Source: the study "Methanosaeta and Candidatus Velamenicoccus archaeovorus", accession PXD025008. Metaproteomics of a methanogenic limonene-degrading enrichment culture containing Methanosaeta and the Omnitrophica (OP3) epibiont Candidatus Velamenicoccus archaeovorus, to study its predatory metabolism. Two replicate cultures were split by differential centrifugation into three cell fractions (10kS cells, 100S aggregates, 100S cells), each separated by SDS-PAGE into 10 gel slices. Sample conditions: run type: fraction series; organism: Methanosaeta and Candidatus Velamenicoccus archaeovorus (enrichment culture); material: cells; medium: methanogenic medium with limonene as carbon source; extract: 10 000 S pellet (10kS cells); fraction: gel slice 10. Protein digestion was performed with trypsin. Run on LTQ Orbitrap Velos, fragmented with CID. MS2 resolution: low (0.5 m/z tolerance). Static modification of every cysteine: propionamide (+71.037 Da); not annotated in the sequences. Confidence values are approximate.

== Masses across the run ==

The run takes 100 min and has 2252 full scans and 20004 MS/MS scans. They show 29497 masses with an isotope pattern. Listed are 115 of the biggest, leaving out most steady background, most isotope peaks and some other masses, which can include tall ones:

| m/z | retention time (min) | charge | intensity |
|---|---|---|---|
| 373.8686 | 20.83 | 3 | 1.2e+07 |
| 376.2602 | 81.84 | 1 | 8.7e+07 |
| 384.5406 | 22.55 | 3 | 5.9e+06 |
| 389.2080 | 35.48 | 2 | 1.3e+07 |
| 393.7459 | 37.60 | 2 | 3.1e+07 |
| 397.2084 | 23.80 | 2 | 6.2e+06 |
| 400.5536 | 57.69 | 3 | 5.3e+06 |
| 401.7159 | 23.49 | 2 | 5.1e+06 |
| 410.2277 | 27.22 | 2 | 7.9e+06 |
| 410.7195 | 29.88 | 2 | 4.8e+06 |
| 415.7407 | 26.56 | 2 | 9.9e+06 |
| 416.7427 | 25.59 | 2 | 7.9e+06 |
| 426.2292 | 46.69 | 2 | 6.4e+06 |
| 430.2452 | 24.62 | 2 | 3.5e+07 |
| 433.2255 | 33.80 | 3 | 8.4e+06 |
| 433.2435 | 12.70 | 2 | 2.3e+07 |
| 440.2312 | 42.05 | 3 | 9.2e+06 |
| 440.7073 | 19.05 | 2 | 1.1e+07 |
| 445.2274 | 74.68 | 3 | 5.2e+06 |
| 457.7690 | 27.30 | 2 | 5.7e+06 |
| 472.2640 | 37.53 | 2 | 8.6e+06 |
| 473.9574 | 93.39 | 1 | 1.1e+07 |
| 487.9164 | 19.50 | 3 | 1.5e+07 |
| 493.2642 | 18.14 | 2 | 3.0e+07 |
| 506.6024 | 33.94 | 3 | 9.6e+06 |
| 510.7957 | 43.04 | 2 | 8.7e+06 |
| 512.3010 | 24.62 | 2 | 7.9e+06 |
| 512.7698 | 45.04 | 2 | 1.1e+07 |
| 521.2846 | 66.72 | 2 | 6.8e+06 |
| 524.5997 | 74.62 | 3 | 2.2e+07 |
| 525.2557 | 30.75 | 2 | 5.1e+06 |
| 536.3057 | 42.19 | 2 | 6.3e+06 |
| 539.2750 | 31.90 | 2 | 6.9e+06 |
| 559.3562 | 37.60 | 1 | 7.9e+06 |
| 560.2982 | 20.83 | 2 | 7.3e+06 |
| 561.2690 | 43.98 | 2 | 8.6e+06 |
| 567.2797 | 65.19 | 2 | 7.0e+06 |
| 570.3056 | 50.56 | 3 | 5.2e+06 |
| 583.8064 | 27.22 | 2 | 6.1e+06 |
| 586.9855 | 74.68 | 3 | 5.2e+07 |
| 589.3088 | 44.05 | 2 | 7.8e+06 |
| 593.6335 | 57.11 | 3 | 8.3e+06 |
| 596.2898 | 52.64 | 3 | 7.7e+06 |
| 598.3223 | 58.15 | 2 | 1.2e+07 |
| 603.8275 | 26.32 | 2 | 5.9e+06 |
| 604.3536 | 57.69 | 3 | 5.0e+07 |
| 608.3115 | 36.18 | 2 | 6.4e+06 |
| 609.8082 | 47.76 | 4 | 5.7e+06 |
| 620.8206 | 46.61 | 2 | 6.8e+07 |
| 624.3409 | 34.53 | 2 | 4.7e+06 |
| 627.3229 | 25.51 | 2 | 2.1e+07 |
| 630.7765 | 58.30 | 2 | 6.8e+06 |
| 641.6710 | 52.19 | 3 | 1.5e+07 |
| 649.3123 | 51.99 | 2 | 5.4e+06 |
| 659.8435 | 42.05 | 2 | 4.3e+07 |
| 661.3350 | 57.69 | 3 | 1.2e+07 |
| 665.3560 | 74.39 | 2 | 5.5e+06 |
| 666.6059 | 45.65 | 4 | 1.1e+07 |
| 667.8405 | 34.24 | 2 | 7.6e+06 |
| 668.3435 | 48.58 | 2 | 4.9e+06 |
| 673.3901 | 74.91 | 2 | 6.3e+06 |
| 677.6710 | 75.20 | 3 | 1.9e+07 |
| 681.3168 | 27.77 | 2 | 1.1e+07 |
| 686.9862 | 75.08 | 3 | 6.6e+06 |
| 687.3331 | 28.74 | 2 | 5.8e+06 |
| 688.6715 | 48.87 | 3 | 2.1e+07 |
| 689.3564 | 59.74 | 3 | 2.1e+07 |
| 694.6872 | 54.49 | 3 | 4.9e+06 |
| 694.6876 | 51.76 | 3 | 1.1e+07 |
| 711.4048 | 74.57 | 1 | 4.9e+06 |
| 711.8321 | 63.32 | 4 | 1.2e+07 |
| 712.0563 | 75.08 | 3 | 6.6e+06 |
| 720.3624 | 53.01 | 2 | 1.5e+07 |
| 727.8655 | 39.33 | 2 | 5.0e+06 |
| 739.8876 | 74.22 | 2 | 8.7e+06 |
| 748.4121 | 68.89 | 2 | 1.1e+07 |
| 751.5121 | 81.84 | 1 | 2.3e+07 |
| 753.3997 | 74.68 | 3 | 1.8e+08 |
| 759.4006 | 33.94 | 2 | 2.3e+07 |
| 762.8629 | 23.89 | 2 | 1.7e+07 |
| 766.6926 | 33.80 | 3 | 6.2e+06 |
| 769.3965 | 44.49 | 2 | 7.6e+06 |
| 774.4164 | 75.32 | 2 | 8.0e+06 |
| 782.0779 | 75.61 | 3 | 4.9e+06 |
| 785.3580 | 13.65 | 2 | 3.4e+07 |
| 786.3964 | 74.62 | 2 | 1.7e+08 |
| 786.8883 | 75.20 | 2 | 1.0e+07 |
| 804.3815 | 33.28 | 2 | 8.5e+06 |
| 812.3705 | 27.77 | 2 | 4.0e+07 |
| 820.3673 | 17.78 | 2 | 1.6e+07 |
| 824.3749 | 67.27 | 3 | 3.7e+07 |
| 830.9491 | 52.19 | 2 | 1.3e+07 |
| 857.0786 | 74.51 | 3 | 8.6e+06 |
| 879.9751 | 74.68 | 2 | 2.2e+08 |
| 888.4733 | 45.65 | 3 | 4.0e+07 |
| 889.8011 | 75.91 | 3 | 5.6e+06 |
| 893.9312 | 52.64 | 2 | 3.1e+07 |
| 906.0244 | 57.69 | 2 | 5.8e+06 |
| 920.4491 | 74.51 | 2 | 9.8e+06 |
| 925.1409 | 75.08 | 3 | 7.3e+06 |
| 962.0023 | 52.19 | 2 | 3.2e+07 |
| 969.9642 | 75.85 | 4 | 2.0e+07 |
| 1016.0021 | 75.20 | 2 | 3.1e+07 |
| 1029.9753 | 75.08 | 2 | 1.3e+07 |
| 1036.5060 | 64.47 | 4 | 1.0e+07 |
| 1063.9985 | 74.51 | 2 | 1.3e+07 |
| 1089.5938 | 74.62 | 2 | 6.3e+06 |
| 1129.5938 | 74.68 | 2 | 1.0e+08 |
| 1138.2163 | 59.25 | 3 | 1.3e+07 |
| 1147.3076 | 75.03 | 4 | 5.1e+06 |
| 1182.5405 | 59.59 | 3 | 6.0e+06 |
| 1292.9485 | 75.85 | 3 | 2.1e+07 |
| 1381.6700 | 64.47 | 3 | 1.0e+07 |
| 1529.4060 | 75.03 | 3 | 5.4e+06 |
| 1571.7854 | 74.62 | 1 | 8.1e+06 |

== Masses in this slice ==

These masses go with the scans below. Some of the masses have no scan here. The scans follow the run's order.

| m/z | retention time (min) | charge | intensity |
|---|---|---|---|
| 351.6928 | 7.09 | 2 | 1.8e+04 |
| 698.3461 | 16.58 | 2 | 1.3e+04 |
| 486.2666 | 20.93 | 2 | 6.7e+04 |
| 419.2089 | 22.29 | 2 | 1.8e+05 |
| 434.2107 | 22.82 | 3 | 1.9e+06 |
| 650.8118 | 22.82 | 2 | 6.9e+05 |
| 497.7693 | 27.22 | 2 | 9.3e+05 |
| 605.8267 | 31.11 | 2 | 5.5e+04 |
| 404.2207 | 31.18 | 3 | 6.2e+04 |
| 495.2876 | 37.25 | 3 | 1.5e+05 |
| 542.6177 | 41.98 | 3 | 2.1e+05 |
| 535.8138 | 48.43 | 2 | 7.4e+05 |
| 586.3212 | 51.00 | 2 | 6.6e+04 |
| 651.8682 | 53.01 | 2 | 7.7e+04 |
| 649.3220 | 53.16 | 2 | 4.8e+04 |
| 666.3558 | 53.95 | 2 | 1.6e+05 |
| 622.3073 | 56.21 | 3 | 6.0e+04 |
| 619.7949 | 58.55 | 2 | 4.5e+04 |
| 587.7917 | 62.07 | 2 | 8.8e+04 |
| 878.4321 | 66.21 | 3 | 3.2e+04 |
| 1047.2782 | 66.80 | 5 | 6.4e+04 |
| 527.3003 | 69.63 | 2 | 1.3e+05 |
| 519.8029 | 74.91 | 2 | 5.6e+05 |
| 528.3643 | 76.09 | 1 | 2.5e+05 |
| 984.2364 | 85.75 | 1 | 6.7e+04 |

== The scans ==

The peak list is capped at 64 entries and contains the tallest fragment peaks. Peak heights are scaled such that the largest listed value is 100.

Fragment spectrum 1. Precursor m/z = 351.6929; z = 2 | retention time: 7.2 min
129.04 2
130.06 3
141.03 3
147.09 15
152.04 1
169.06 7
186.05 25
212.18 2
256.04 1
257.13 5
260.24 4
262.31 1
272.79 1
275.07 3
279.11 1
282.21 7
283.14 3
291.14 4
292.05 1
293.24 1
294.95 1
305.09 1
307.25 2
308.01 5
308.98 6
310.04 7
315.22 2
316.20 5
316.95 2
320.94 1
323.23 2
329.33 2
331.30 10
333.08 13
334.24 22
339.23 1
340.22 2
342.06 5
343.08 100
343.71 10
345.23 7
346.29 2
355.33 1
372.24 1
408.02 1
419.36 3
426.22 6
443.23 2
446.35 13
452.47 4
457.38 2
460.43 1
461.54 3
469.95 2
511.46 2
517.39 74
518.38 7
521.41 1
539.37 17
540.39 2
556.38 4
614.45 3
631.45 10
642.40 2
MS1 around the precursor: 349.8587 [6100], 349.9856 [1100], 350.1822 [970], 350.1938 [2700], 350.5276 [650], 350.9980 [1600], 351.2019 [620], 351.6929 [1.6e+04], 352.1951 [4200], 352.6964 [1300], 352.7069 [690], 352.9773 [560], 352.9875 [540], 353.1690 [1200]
Assigned peaks: y1 +K at 147.09, y2 +I at 260.24, y3 +A at 331.30, y4 +D at 446.35, y5 +A at 517.39, y6 +N at 631.45, y6^2 at 316.20, b2 +AN at 186.05, b3 +A at 257.13, b5 +DA at 443.23, b6 +I at 556.38, y6-NH3 at 614.45, b2-NH3 at 169.06, b5-NH3 at 426.22, b6-NH3 at 539.37, precursor-H2O^2 at 343.08, y5 isotope at 518.38, b6-NH3 isotope at 540.39
Proposed sequence: ANADAIK (0.90)

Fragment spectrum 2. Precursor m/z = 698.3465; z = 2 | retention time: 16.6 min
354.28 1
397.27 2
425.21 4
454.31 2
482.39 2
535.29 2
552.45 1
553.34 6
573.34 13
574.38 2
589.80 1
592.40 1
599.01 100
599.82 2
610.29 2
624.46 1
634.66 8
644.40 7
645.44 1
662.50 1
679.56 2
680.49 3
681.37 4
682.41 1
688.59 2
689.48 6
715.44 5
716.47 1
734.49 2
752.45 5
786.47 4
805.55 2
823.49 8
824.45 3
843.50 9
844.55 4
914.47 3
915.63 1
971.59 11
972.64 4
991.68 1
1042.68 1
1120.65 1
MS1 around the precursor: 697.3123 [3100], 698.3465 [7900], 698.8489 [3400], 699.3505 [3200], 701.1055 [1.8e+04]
Assigned peaks: y5 at 573.34, y6 +A at 644.40, y7 +A at 715.44, y8 +A at 786.47, y9 +G at 843.50, y10 +A at 914.47, y11 +G at 971.59, y14^2 +PGA at 599.01, b6 at 425.21, b7 +G at 482.39, b8 +A at 553.34, b10 +GA at 681.37, b11 +A at 752.45, b12 +A at 823.49, b15 +PAE at 1120.65, b12-H2O at 805.55, precursor-H2O^2 at 689.48, y5 isotope at 574.38, y6 isotope at 645.44, b10 isotope at 682.41, y7 isotope at 716.47, b12 isotope at 824.45, y9 isotope at 844.55, y10 isotope at 915.63, y11 isotope at 972.64
Proposed sequence: AGAPGAGAGAAAPAEEK (0.99)

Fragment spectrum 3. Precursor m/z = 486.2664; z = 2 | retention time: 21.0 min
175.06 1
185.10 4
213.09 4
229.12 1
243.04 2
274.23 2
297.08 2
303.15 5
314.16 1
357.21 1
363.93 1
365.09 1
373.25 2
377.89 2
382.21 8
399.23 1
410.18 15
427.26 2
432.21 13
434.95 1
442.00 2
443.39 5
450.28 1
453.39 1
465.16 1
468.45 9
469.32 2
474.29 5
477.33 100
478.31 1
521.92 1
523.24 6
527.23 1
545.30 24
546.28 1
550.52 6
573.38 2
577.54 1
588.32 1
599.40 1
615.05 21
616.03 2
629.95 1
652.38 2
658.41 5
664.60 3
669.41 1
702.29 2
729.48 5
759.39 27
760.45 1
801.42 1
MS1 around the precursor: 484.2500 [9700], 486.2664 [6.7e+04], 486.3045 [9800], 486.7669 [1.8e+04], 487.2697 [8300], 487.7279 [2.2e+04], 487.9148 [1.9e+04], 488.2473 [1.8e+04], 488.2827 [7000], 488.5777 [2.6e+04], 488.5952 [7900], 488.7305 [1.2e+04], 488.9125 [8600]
Assigned peaks: y2 +QR at 303.15, y3 +E at 432.21, y4 +L at 545.30, y5 +I at 658.41, y6 +A at 729.48, b3-NH3 at 297.08, b4-NH3 at 410.18, b5-NH3 at 523.24, b6-NH3 at 652.38, precursor-H2O^2 at 477.33, y4 isotope at 546.28
Proposed sequence: QNAILEQR (0.99)

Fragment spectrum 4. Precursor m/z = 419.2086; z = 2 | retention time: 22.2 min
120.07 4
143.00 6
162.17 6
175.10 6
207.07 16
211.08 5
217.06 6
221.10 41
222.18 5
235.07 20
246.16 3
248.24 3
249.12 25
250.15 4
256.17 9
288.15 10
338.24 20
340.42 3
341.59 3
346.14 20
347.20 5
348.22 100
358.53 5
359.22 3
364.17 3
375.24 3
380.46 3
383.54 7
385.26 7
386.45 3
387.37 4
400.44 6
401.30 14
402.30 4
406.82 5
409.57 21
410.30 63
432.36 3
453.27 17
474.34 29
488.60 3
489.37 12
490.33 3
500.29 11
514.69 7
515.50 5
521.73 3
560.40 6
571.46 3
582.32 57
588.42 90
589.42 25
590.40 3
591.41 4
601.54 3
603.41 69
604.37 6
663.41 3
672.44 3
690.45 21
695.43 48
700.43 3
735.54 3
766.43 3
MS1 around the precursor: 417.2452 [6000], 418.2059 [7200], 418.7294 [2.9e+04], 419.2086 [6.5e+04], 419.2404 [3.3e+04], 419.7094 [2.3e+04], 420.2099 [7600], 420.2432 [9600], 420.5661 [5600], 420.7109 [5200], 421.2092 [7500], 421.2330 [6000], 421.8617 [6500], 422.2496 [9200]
Assigned peaks: y1 +R at 175.10, y2 +Y at 338.24, y3 +D at 453.27, y4 +E at 582.32, y5 +I at 695.43, y5^2 at 348.22, y6 +A at 766.43, b3 +AAI at 256.17, b4 +E at 385.26, b5 +D at 500.29, b6 +Y at 663.41, precursor-H2O^2 at 410.30
Proposed sequence: AAIEDYR (0.95)

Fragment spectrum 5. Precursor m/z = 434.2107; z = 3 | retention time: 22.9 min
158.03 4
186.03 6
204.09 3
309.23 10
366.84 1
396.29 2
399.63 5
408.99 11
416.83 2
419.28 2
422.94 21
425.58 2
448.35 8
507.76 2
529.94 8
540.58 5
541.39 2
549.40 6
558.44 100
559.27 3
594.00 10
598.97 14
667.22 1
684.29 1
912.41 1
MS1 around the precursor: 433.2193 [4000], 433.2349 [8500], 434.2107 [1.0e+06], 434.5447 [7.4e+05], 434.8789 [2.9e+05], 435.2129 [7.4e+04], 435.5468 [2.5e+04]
Assigned peaks: y2 +GK at 204.09, y6^2 at 309.23, y8^2 +YD at 448.35, y9^2 +Y at 529.94, y10^2 +G at 558.44, y11^2 +A at 594.00, y11^3 at 396.29, b2 +NA at 186.03, b6 at 684.29, a2 at 158.03
Proposed sequence: NAGYYDGKIDGK (0.99)

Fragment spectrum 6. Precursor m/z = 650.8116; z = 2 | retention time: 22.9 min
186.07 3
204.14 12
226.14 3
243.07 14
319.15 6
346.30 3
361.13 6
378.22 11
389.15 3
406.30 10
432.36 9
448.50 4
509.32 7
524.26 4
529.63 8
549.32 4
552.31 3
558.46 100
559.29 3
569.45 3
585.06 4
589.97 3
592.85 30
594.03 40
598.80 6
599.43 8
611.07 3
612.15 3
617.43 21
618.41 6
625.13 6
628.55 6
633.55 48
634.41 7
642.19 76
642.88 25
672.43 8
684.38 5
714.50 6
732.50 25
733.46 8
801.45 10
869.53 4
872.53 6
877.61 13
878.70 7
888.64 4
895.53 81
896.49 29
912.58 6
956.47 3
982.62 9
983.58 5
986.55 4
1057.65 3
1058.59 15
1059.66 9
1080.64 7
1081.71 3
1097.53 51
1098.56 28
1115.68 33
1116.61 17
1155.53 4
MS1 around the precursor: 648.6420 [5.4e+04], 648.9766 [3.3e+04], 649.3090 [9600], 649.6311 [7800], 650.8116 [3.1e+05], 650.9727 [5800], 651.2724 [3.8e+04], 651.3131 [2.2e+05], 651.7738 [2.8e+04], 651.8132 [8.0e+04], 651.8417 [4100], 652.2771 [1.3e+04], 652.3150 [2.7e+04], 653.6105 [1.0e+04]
The same neutral mass as scan 5, at another charge and at about the same time. Recurring here: that scan's b2, b6, y2, y8^2, y10^2 and y11^2.
Assigned peaks: y2 +GK at 204.14, y3 +D at 319.15, y4 +I at 432.36, y6 +GK at 617.43, y7 +D at 732.50, y8 +Y at 895.53, y8^2 at 448.50, y9 +Y at 1058.59, y10 +G at 1115.68, y10^2 at 558.46, y11^2 +A at 594.03, b2 +NA at 186.07, b3 +G at 243.07, b4 +Y at 406.30, b5 +Y at 569.45, b6 +D at 684.38, b8 +GK at 869.53, b9 +I at 982.62, b10 +D at 1097.53, y6-H2O at 599.43, y7-H2O at 714.50, y8-H2O at 877.61, b3-NH3 at 226.14, b4-NH3 at 389.15, b5-NH3 at 552.31, b10-NH3 at 1080.64, a4 at 378.22, precursor-H2O^2 at 642.19, y6 isotope at 618.41, y7 isotope at 733.46, y8-H2O isotope at 878.70, y8 isotope at 896.49, b9 isotope at 983.58, y9 isotope at 1059.66, b10-NH3 isotope at 1081.71, y10 isotope at 1116.61
Proposed sequence: NAGYYDGKIDGK (0.99)

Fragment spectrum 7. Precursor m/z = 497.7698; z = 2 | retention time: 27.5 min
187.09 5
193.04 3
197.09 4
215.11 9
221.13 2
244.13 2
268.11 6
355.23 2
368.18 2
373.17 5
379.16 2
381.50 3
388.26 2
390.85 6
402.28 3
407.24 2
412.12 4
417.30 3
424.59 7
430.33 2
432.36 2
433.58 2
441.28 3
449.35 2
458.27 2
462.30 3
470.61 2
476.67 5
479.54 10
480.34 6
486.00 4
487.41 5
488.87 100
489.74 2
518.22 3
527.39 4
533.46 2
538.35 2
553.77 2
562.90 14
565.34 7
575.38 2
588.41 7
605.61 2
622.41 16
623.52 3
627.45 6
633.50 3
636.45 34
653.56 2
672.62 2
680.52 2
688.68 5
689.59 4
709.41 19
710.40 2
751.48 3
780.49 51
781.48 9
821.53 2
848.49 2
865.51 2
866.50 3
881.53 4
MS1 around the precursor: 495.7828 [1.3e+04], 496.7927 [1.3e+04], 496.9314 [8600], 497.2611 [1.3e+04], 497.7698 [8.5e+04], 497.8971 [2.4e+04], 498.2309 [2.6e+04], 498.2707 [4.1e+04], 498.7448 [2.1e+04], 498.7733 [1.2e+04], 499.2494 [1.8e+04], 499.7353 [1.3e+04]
Assigned peaks: y3 +NLR at 402.28, y5 +GY at 622.41, y6 +S at 709.41, y7 +A at 780.49, y8 +T at 881.53, y8^2 at 441.28, b2 +LT at 215.11, b4 +AS at 373.17, b2-H2O at 197.09, precursor-H2O^2 at 488.87, y5 isotope at 623.52, y6 isotope at 710.40, y7 isotope at 781.48
Proposed sequence: LTASGYNLR (0.95)

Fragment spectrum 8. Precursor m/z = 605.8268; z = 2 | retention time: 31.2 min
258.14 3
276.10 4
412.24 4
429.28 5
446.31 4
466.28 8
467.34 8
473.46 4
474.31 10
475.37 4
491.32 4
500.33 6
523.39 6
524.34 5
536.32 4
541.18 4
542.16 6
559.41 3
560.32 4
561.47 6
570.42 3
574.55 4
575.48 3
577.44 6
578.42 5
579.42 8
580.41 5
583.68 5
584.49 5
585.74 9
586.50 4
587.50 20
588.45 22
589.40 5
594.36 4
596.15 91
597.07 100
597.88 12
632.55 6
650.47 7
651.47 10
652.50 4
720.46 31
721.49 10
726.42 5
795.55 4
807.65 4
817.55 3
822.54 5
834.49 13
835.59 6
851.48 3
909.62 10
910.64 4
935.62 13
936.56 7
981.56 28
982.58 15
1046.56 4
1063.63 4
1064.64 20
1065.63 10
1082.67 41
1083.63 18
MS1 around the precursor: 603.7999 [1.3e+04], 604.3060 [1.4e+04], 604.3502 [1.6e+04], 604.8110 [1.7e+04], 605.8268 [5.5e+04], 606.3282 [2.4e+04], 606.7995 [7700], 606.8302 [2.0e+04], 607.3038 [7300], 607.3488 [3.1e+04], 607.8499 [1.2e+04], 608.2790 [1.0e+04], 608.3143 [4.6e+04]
Assigned peaks: y2 +EK at 276.10, y4 +FI at 536.32, y6 +PS at 720.46, y7 +N at 834.49, y8 +F at 981.56, y9 +T at 1082.67, b4 at 491.32, b5 +P at 588.45, b7 +SF at 822.54, b8 +I at 935.62, b9 +E at 1064.64, y2-H2O at 258.14, y7-NH3 at 817.55, b4-H2O at 473.46, b4-NH3 at 474.31, b5-H2O at 570.42, b9-H2O at 1046.56, precursor-H2O^2 at 597.07, b4-NH3 isotope at 475.37, b5 isotope at 589.40, y6 isotope at 721.49, y7 isotope at 835.59, b8 isotope at 936.56, y8 isotope at 982.58, y9 isotope at 1083.63
Proposed sequence: KTFNPSFIEK (0.99)

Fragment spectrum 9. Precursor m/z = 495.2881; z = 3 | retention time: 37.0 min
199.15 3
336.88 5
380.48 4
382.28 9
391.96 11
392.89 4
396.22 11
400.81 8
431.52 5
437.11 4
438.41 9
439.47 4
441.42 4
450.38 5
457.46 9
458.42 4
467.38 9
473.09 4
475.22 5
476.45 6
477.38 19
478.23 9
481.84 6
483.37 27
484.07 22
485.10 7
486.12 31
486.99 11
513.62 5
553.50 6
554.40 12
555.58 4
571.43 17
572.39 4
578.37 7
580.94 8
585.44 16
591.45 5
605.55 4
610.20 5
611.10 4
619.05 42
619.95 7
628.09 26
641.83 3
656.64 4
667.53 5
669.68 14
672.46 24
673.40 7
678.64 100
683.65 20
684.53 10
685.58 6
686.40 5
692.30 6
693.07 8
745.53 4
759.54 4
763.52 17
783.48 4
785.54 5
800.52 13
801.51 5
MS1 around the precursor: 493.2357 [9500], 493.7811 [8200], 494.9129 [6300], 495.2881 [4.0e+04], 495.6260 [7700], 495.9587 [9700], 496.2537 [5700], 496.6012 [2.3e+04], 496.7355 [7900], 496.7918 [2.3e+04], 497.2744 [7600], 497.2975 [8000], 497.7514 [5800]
Assigned peaks: y3 +YKK at 438.41, y4 +F at 585.44, y5 +S at 672.46, y6 +Q at 800.52, y6^2 at 400.81, y7^2 +I at 457.46, y9^2 +EI at 578.37, y10^2 +V at 628.09, y11^2 +T at 678.64, b5 at 571.43, b8^2 +IQS at 450.38, b10^2 +FY at 605.55, y6-H2O^2 at 391.96, y10-H2O^2 at 619.05, b5-NH3 at 554.40, b11^2 or y11-H2O^2 at 669.68, b5-NH3 isotope at 555.58, b5 isotope at 572.39, y5 isotope at 673.40, y6 isotope at 801.51
Proposed sequence: KTVEIIQSFYKK (0.99)

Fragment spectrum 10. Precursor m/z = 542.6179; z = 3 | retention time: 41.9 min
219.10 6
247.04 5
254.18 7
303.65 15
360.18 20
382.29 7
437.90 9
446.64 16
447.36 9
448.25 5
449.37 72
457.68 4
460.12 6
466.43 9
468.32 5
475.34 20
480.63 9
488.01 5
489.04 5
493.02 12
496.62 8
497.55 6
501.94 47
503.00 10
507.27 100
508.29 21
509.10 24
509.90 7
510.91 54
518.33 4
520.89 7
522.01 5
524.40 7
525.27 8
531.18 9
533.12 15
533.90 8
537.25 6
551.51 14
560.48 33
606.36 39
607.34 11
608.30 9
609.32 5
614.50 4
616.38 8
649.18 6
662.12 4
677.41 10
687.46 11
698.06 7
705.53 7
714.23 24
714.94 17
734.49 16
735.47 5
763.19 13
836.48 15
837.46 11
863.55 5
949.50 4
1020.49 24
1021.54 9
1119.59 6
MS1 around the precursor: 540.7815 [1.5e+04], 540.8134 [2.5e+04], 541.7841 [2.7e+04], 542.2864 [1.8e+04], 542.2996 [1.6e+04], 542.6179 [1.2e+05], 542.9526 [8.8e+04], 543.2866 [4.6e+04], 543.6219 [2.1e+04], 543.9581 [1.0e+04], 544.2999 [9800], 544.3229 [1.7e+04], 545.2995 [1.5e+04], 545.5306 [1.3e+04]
Assigned peaks: y3 +QGR at 360.18, y4 +F at 507.27, y4^2 at 254.18, y5 +V at 606.36, y5^2 at 303.65, y6 +A at 677.41, y7 +G at 734.49, y8 +E at 863.55, y11^2 +HIN at 614.50, y13^2 +SL at 714.23, y14^2 +P at 763.19, y14^3 at 509.10, b8^2 at 446.64, b9 +G at 949.50, b9^2 at 475.34, b10 +A at 1020.49, b10^2 at 510.91, b11 +V at 1119.59, b11^2 at 560.48, b13^2 +FQ at 698.06, b5-H2O at 518.33, b8-H2O^2 at 437.90, b9-H2O^2 at 466.43, b10-H2O^2 at 501.94, b11-H2O^2 at 551.51, y5 isotope at 607.34, y7 isotope at 735.47, b10 isotope at 1021.54
Proposed sequence: TPSLHINEGAVFQGR (0.99)

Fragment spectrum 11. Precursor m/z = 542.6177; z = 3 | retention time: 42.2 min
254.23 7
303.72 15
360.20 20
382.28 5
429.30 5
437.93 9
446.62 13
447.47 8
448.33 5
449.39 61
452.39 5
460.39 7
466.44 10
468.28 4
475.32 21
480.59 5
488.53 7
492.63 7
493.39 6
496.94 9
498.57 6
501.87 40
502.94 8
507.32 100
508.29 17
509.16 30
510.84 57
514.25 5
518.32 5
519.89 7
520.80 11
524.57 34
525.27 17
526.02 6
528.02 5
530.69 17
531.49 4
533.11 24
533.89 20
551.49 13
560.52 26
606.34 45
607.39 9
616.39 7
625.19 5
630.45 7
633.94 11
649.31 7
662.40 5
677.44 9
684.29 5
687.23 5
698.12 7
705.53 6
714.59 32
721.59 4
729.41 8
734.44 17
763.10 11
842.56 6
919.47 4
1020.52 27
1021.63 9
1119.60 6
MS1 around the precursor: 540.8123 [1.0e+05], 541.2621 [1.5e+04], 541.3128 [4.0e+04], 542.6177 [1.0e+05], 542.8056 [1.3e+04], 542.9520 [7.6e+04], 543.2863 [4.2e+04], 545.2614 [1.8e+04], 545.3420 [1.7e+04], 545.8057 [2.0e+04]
Same precursor as scan 10 and at about the same time. Shared peaks include that scan's y4^2, y5, y5^2, y6, y7, y13^2, y14^2 and y14^3.
Assigned peaks: y3 +QGR at 360.20, y4 +F at 507.32, y4^2 at 254.23, y5 +V at 606.34, y5^2 at 303.72, y6 +A at 677.44, y7 +G at 734.44, y13^2 at 714.59, y14^2 +P at 763.10, y14^3 at 509.16, b6 at 649.31, b8^2 +NE at 446.62, b9^2 +G at 475.32, b10 +A at 1020.52, b10^2 at 510.84, b11 +V at 1119.60, b11^2 at 560.52, b12^2 +F at 633.94, b5-H2O at 518.32, b8-H2O^2 at 437.93, b9-H2O^2 at 466.44, b10-H2O^2 at 501.87, b11-H2O^2 at 551.49, y4 isotope at 508.29, y5 isotope at 607.39, b10 isotope at 1021.63
Proposed sequence: TPSLHINEGAVFQGR (0.99)

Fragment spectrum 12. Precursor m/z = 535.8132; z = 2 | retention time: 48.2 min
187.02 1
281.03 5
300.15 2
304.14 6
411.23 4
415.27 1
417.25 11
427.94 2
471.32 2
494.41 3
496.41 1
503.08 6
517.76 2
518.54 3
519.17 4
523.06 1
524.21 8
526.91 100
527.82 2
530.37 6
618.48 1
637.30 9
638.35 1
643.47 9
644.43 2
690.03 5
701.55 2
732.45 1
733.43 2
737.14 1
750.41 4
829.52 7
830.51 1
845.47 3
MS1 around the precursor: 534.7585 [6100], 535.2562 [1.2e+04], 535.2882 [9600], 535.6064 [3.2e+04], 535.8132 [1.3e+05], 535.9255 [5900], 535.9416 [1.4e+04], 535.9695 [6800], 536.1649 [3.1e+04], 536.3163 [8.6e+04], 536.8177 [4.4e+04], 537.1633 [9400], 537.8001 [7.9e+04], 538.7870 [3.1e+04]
Assigned peaks: y2 +ER at 304.14, y3 +I at 417.25, y4 +L at 530.37, y5 +L at 643.47, y7 +GE at 829.52, b4-NH3 at 411.23, b5-NH3 at 524.21, b6-NH3 at 637.30, b7-NH3 at 750.41, precursor-H2O^2 at 526.91, b6-NH3 isotope at 638.35, y5 isotope at 644.43, y7 isotope at 830.51
Proposed sequence: QLGELLIER (0.99)

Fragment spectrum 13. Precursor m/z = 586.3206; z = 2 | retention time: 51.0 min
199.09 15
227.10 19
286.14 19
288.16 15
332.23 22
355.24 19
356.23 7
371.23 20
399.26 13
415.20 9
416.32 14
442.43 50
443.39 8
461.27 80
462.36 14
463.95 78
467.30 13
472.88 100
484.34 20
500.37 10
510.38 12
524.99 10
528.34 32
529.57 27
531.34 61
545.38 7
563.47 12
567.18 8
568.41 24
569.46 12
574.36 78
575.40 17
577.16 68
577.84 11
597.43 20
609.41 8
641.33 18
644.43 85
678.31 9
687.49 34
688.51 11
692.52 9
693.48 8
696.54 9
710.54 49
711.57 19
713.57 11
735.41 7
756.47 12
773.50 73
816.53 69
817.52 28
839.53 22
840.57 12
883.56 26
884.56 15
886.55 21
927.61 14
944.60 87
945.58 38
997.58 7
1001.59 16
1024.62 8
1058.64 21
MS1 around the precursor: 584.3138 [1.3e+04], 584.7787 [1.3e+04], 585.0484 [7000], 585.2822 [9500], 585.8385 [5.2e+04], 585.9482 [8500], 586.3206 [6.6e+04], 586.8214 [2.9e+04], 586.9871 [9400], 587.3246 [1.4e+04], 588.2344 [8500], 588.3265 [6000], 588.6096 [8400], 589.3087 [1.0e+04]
Assigned peaks: y2 +LR at 288.16, y3 +Q at 416.32, y4 +D at 531.34, y5 +L at 644.43, y6 +E at 773.50, y7 +L at 886.55, y8 +D at 1001.59, y9 +G at 1058.64, b3 +IGD at 286.14, b4 +L at 399.26, b5 +E at 528.34, b6 +L at 641.33, b7 +D at 756.47, b9 +QL at 997.58, b5-H2O at 510.38, a4 at 371.23, a5 at 500.37, precursor-H2O^2 at 577.16
Proposed sequence: IGDLELDQLR (0.99)

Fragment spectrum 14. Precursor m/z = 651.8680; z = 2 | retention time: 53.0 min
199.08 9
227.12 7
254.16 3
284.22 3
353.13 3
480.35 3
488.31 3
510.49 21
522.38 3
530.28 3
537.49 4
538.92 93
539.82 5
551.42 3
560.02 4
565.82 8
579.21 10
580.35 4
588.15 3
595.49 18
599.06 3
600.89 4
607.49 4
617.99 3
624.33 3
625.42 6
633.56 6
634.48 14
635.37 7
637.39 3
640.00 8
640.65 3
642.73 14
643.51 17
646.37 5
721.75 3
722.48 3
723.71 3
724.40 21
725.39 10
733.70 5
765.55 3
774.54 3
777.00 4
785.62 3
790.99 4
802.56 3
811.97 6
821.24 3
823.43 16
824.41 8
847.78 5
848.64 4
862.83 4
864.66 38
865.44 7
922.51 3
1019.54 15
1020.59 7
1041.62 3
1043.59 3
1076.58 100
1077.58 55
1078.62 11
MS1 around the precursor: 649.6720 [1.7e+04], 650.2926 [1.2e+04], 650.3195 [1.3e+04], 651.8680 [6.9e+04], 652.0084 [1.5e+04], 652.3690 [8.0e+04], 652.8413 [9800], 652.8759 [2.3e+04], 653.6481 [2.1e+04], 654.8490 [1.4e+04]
Assigned peaks: y6 at 724.40, y7 +V at 823.43, y8 +V at 922.51, y9 +P at 1019.54, y9^2 at 510.49, y10 +G at 1076.58, y10^2 at 538.92, y11^2 +I at 595.49, b2 +II at 227.12, b3 +G at 284.22, b5 +PV at 480.35, b8 +VAD at 765.55, b10 +YI at 1041.62, a2 at 199.08, a6 at 551.42, precursor-H2O^2 at 642.73, y6 isotope at 725.39, y7 isotope at 824.41, y9 isotope at 1020.59, y10 isotope at 1077.58
Proposed sequence: IIGPVVADYIDK (0.99)

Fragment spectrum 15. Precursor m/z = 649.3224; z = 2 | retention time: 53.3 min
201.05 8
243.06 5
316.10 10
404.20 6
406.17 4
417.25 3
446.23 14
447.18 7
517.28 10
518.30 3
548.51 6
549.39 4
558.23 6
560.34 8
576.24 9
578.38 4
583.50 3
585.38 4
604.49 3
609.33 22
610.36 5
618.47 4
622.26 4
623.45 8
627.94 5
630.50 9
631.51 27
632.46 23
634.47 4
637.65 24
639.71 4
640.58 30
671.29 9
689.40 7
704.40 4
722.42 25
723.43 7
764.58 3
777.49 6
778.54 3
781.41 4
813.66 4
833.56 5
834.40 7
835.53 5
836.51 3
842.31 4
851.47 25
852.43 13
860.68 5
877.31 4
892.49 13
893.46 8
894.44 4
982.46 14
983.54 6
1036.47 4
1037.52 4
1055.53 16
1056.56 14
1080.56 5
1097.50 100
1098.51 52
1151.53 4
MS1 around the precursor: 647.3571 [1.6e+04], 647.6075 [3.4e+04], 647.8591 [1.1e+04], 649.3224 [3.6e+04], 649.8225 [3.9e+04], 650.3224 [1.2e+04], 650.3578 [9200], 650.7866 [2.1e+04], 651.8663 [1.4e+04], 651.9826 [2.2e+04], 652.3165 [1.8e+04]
Assigned peaks: y4 at 446.23, y5 +Y at 609.33, y6 +L at 722.42, y7 +E at 851.47, y8 +M at 982.46, y9 +D at 1097.50, b3 +TVD at 316.10, b4 +M at 447.18, b5 +E at 576.24, b6 +L at 689.40, b7 +Y at 852.43, b10 +DIA at 1151.53, y6-H2O at 704.40, b5-H2O at 558.23, b6-H2O at 671.29, precursor-H2O^2 at 640.58, y5 isotope at 610.36, y6 isotope at 723.43, y8 isotope at 983.54, y9 isotope at 1098.51
Proposed sequence: TVDMELYDIAK (0.99)

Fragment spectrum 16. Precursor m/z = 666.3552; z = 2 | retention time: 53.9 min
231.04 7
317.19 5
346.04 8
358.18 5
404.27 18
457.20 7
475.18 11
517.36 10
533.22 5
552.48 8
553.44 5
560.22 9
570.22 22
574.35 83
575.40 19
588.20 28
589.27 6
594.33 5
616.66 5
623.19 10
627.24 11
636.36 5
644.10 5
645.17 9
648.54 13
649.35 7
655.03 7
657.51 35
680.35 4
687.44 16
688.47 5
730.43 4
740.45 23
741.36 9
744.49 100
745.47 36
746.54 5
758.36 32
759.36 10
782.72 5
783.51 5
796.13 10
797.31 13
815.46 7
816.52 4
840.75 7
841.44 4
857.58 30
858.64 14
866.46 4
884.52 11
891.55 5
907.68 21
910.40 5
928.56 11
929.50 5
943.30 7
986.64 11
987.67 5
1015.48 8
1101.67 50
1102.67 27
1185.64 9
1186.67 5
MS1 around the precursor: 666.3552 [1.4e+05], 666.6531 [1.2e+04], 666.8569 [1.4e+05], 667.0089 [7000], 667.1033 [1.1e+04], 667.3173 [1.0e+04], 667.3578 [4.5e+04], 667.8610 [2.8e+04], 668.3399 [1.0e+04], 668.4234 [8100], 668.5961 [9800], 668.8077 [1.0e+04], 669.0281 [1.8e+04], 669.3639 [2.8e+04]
Assigned peaks: y5 at 574.35, y6 +L at 687.44, y7 +G at 744.49, b4 at 588.20, b5 +G at 645.17, b6 +L at 758.36, y9-H2O at 986.64, b4-H2O at 570.22, b5-H2O at 627.24, b6-H2O at 740.45, a6 at 730.43, y4 or b3 at 475.18, y8 or b7 at 857.58, precursor-H2O^2 at 657.51, y5 isotope at 575.40, b4 isotope at 589.27, y6 isotope at 688.47, b6-H2O isotope at 741.36, y7 isotope at 745.47, b6 isotope at 759.36
Proposed sequence: (+42.01)-ERFLGLVQDGR (0.55)

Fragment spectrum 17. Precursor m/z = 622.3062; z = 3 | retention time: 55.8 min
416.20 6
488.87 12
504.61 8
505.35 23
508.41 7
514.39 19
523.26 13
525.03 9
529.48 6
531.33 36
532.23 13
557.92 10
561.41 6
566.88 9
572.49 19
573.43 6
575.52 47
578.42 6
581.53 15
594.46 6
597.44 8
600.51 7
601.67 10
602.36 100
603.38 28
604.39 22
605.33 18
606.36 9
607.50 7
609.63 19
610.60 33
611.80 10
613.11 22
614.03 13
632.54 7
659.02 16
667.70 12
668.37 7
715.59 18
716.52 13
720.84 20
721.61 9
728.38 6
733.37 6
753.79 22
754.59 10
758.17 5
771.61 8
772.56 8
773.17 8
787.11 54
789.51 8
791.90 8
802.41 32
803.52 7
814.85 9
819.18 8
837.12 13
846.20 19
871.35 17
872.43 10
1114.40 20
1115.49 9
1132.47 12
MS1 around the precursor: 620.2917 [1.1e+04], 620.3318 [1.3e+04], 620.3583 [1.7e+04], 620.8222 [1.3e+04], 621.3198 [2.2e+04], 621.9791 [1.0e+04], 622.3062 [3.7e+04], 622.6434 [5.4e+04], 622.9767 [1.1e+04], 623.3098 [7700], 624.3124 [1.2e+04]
Assigned peaks: y3 +QLR at 416.20, y4 +D at 531.33, y5 +A at 602.36, y6 +L at 715.59, y7 +S at 802.41, y8^2 +C at 488.87, y13^2 at 787.11, b9^2 at 575.52, b10^2 +L at 632.54, b11^2 +A at 667.70, b13^2 +DQ at 789.51, b14^2 +L at 846.20, y4-NH3 at 514.39, b11-H2O^2 at 659.02, b14-H2O^2 at 837.12, y5 isotope at 603.38, y7 isotope at 803.52
Proposed sequence: EYPKEELCSLADQLR (0.99)

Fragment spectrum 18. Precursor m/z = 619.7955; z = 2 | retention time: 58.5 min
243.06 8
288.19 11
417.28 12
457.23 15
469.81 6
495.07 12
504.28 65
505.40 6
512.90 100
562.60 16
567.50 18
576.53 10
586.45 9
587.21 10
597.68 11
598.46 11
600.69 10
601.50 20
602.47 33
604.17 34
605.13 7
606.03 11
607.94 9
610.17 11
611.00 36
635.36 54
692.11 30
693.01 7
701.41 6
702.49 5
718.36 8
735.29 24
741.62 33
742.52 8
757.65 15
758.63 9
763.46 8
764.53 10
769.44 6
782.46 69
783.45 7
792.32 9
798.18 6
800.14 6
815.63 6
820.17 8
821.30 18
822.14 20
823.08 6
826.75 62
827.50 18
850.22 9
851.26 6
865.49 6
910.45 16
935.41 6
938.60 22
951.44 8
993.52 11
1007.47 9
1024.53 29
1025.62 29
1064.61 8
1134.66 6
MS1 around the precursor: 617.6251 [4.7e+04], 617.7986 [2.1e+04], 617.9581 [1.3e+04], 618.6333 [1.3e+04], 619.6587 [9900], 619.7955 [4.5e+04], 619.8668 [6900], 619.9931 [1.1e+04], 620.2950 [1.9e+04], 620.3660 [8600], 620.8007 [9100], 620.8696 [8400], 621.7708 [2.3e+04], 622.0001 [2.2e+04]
Assigned peaks: y2 +LR at 288.19, y3 +E at 417.28, y4 +S at 504.28, y5 +M at 635.36, y6 +F at 782.46, y7 +Q at 910.45, y8 +N at 1024.53, y8^2 at 512.90, b4 at 457.23, b5 +F at 604.17, b6 +M at 735.29, b8 +SE at 951.44, b9 +L at 1064.61, y8-NH3 at 1007.47, b5-NH3 at 587.21, b6-NH3 at 718.36, precursor-H2O^2 at 611.00, y4 isotope at 505.40, b5 isotope at 605.13, y6 isotope at 783.45
Proposed sequence: DVNQFMSELR (0.99)

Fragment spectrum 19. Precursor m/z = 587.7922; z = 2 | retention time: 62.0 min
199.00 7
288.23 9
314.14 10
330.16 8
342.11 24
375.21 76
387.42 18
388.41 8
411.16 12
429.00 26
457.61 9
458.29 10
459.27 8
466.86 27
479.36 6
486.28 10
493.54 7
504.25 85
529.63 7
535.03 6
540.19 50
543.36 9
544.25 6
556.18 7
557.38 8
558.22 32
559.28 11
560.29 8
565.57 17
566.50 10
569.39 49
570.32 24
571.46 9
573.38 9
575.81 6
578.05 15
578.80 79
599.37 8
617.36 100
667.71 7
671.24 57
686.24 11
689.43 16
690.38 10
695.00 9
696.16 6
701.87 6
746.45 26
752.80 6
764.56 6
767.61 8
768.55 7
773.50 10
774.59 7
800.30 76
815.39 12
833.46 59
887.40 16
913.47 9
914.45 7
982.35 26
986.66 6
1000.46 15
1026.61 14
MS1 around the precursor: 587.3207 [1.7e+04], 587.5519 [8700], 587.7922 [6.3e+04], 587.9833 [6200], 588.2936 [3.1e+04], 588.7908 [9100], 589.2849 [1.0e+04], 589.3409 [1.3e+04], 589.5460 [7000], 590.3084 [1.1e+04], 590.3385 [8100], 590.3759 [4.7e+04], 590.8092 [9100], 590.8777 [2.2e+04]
Assigned peaks: y2 +LR at 288.23, y3 +S at 375.21, y4 +E at 504.25, y5 +L at 617.36, y6 +E at 746.45, y7 +S at 833.46, y8^2 +V at 466.86, b3 +(-17.03)-QMV at 342.11, b5 +SE at 558.22, b6 +L at 671.24, b7 +E at 800.30, b8 +S at 887.40, b9 +L at 1000.46, y4-H2O at 486.28, y5-H2O at 599.37, y7-H2O at 815.39, b4-H2O at 411.16, b5-H2O at 540.19, b9-H2O at 982.35, a3 at 314.14, precursor-H2O^2 at 578.80, b5 isotope at 559.28
Proposed sequence: (-17.03)-QMVSELESLR (0.99)

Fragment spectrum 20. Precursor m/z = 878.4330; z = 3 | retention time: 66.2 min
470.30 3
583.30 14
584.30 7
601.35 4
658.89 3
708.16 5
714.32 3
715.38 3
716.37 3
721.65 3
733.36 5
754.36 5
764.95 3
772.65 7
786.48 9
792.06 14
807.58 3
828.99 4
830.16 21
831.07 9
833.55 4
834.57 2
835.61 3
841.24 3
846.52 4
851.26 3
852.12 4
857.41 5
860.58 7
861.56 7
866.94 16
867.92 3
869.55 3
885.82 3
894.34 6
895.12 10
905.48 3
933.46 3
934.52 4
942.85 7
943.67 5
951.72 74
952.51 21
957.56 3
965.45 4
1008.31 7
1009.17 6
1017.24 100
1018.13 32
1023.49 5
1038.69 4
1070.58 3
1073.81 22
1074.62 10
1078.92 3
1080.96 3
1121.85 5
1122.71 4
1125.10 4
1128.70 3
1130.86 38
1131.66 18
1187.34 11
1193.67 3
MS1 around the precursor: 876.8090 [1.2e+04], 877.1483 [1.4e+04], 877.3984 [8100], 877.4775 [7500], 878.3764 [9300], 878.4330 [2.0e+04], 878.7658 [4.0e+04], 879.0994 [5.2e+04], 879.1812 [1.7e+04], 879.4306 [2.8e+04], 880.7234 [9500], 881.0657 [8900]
Assigned peaks: y11^2 at 658.89, y14^2 +N(+0.98)NL at 830.16, y16^2 +NE at 951.72, y17^2 +M at 1017.24, y18^2 +L at 1073.81, y19^2 +N at 1130.86, y20^2 +I at 1187.34, y20^3 at 792.06, b5 at 601.35, b7 +MN at 846.52, b5-H2O at 583.30
Proposed sequence: EMINLMNEN(+0.98)NLTELEIEKEGLR (0.45) or EMINLMNENN(+0.98)LTELEIEKEGLR (0.45)

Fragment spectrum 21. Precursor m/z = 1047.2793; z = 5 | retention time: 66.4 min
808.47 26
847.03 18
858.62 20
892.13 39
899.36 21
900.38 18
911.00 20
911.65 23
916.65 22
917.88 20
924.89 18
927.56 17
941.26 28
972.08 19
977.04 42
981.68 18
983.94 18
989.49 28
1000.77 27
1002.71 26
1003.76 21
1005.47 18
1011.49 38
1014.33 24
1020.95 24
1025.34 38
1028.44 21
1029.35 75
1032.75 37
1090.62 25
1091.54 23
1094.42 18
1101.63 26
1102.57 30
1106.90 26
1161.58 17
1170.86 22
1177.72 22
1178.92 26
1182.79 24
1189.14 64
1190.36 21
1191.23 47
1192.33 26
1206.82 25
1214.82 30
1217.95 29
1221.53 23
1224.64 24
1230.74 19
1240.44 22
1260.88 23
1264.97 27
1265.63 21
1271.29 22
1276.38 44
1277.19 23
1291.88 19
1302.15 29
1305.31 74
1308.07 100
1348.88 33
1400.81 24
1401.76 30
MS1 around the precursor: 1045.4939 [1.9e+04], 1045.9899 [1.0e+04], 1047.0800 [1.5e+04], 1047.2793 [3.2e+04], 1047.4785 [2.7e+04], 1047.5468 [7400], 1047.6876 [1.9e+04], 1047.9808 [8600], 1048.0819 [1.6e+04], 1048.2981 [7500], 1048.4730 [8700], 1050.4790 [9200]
Assigned peaks: no ion series assigned
Proposed sequence: no reliable match

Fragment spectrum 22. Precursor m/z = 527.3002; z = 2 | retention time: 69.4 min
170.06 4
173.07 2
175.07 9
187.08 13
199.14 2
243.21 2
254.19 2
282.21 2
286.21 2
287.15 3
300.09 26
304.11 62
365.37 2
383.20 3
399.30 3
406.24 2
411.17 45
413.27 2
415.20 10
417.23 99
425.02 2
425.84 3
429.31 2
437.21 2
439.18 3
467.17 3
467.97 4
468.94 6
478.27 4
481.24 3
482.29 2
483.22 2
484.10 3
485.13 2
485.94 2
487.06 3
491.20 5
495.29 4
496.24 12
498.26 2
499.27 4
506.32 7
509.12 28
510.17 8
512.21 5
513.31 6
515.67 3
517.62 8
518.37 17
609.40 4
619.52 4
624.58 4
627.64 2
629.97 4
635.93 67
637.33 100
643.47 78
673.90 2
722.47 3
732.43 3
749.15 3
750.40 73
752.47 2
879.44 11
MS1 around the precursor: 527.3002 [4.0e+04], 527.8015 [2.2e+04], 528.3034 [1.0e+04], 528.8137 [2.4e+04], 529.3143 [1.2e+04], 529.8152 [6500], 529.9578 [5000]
Against scan 12, this peptide measures about 17.03 Da lighter. The peaks in common include scan 12's y2, y3 and y5.
Assigned peaks: y1 +R at 175.07, y2 +E at 304.11, y3 +I at 417.23, y5 +LL at 643.47, y7^2 +GE at 415.20, b4 at 411.17, b6 +LL at 637.33, b7 +I at 750.40, b8 +E at 879.44, y2-NH3 at 287.15, y3-H2O at 399.30, y4-H2O at 512.21, y4-NH3 at 513.31, b5-H2O at 506.32, b7-H2O at 732.43, a3 at 254.19, a4 at 383.20, a5 at 496.24, precursor-H2O^2 at 518.37
Proposed sequence: (-17.03)-QLGELLIER (0.99)

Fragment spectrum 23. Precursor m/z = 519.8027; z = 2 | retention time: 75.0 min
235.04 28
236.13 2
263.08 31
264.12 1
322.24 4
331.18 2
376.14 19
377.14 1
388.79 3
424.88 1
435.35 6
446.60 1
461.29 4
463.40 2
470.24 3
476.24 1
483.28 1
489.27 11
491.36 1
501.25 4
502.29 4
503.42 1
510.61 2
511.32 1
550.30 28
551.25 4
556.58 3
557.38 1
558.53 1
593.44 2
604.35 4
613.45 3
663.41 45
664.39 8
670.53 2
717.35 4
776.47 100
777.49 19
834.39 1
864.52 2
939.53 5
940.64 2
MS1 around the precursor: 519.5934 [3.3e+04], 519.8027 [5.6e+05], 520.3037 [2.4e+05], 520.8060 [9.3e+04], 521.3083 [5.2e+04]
Assigned peaks: y2 +FR at 322.24, y3 +L at 435.35, y4 +D at 550.30, y5 +L at 663.41, y6 +L at 776.47, y6^2 at 388.79, y7 +Y at 939.53, y7^2 at 470.24, b2 +VY at 263.08, b3 +L at 376.14, b4 +L at 489.27, b5 +D at 604.35, b6 +L at 717.35, b7 +F at 864.52, a2 at 235.04, b3 isotope at 377.14, y4 isotope at 551.25, y5 isotope at 664.39, y6 isotope at 777.49, y7 isotope at 940.64
Proposed sequence: VYLLDLFR (0.99)

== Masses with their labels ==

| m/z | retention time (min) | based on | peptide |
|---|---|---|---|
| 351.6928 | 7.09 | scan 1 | ANADAIK |
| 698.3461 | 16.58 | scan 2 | AGAPGAGAGAAAPAEEK |
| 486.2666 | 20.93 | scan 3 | QNAILEQR |
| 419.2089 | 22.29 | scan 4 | AAIEDYR |
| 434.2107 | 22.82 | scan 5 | NAGYYDGKIDGK |
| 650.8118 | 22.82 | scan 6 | NAGYYDGKIDGK |
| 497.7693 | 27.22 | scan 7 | LTASGYNLR |
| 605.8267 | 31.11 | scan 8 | KTFNPSFIEK |
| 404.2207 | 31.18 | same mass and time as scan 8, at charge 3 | KTFNPSFIEK |
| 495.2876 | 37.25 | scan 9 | KTVEIIQSFYKK |
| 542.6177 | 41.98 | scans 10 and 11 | TPSLHINEGAVFQGR |
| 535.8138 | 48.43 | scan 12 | QLGELLIER |
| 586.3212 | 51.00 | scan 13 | IGDLELDQLR |
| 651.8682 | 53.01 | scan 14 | IIGPVVADYIDK |
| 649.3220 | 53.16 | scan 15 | TVDMELYDIAK |
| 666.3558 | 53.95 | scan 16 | (+42.01)-ERFLGLVQDGR (uncertain) |
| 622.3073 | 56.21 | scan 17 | EYPKEELCSLADQLR |
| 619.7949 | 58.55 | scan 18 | DVNQFMSELR |
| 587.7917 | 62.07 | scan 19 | (-17.03)-QMVSELESLR |
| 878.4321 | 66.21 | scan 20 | EMINLMNEN(+0.98)NLTELEIEKEGLR (site uncertain) |
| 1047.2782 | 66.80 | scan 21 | unknown |
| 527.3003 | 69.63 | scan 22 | (-17.03)-QLGELLIER |
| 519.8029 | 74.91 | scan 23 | VYLLDLFR |
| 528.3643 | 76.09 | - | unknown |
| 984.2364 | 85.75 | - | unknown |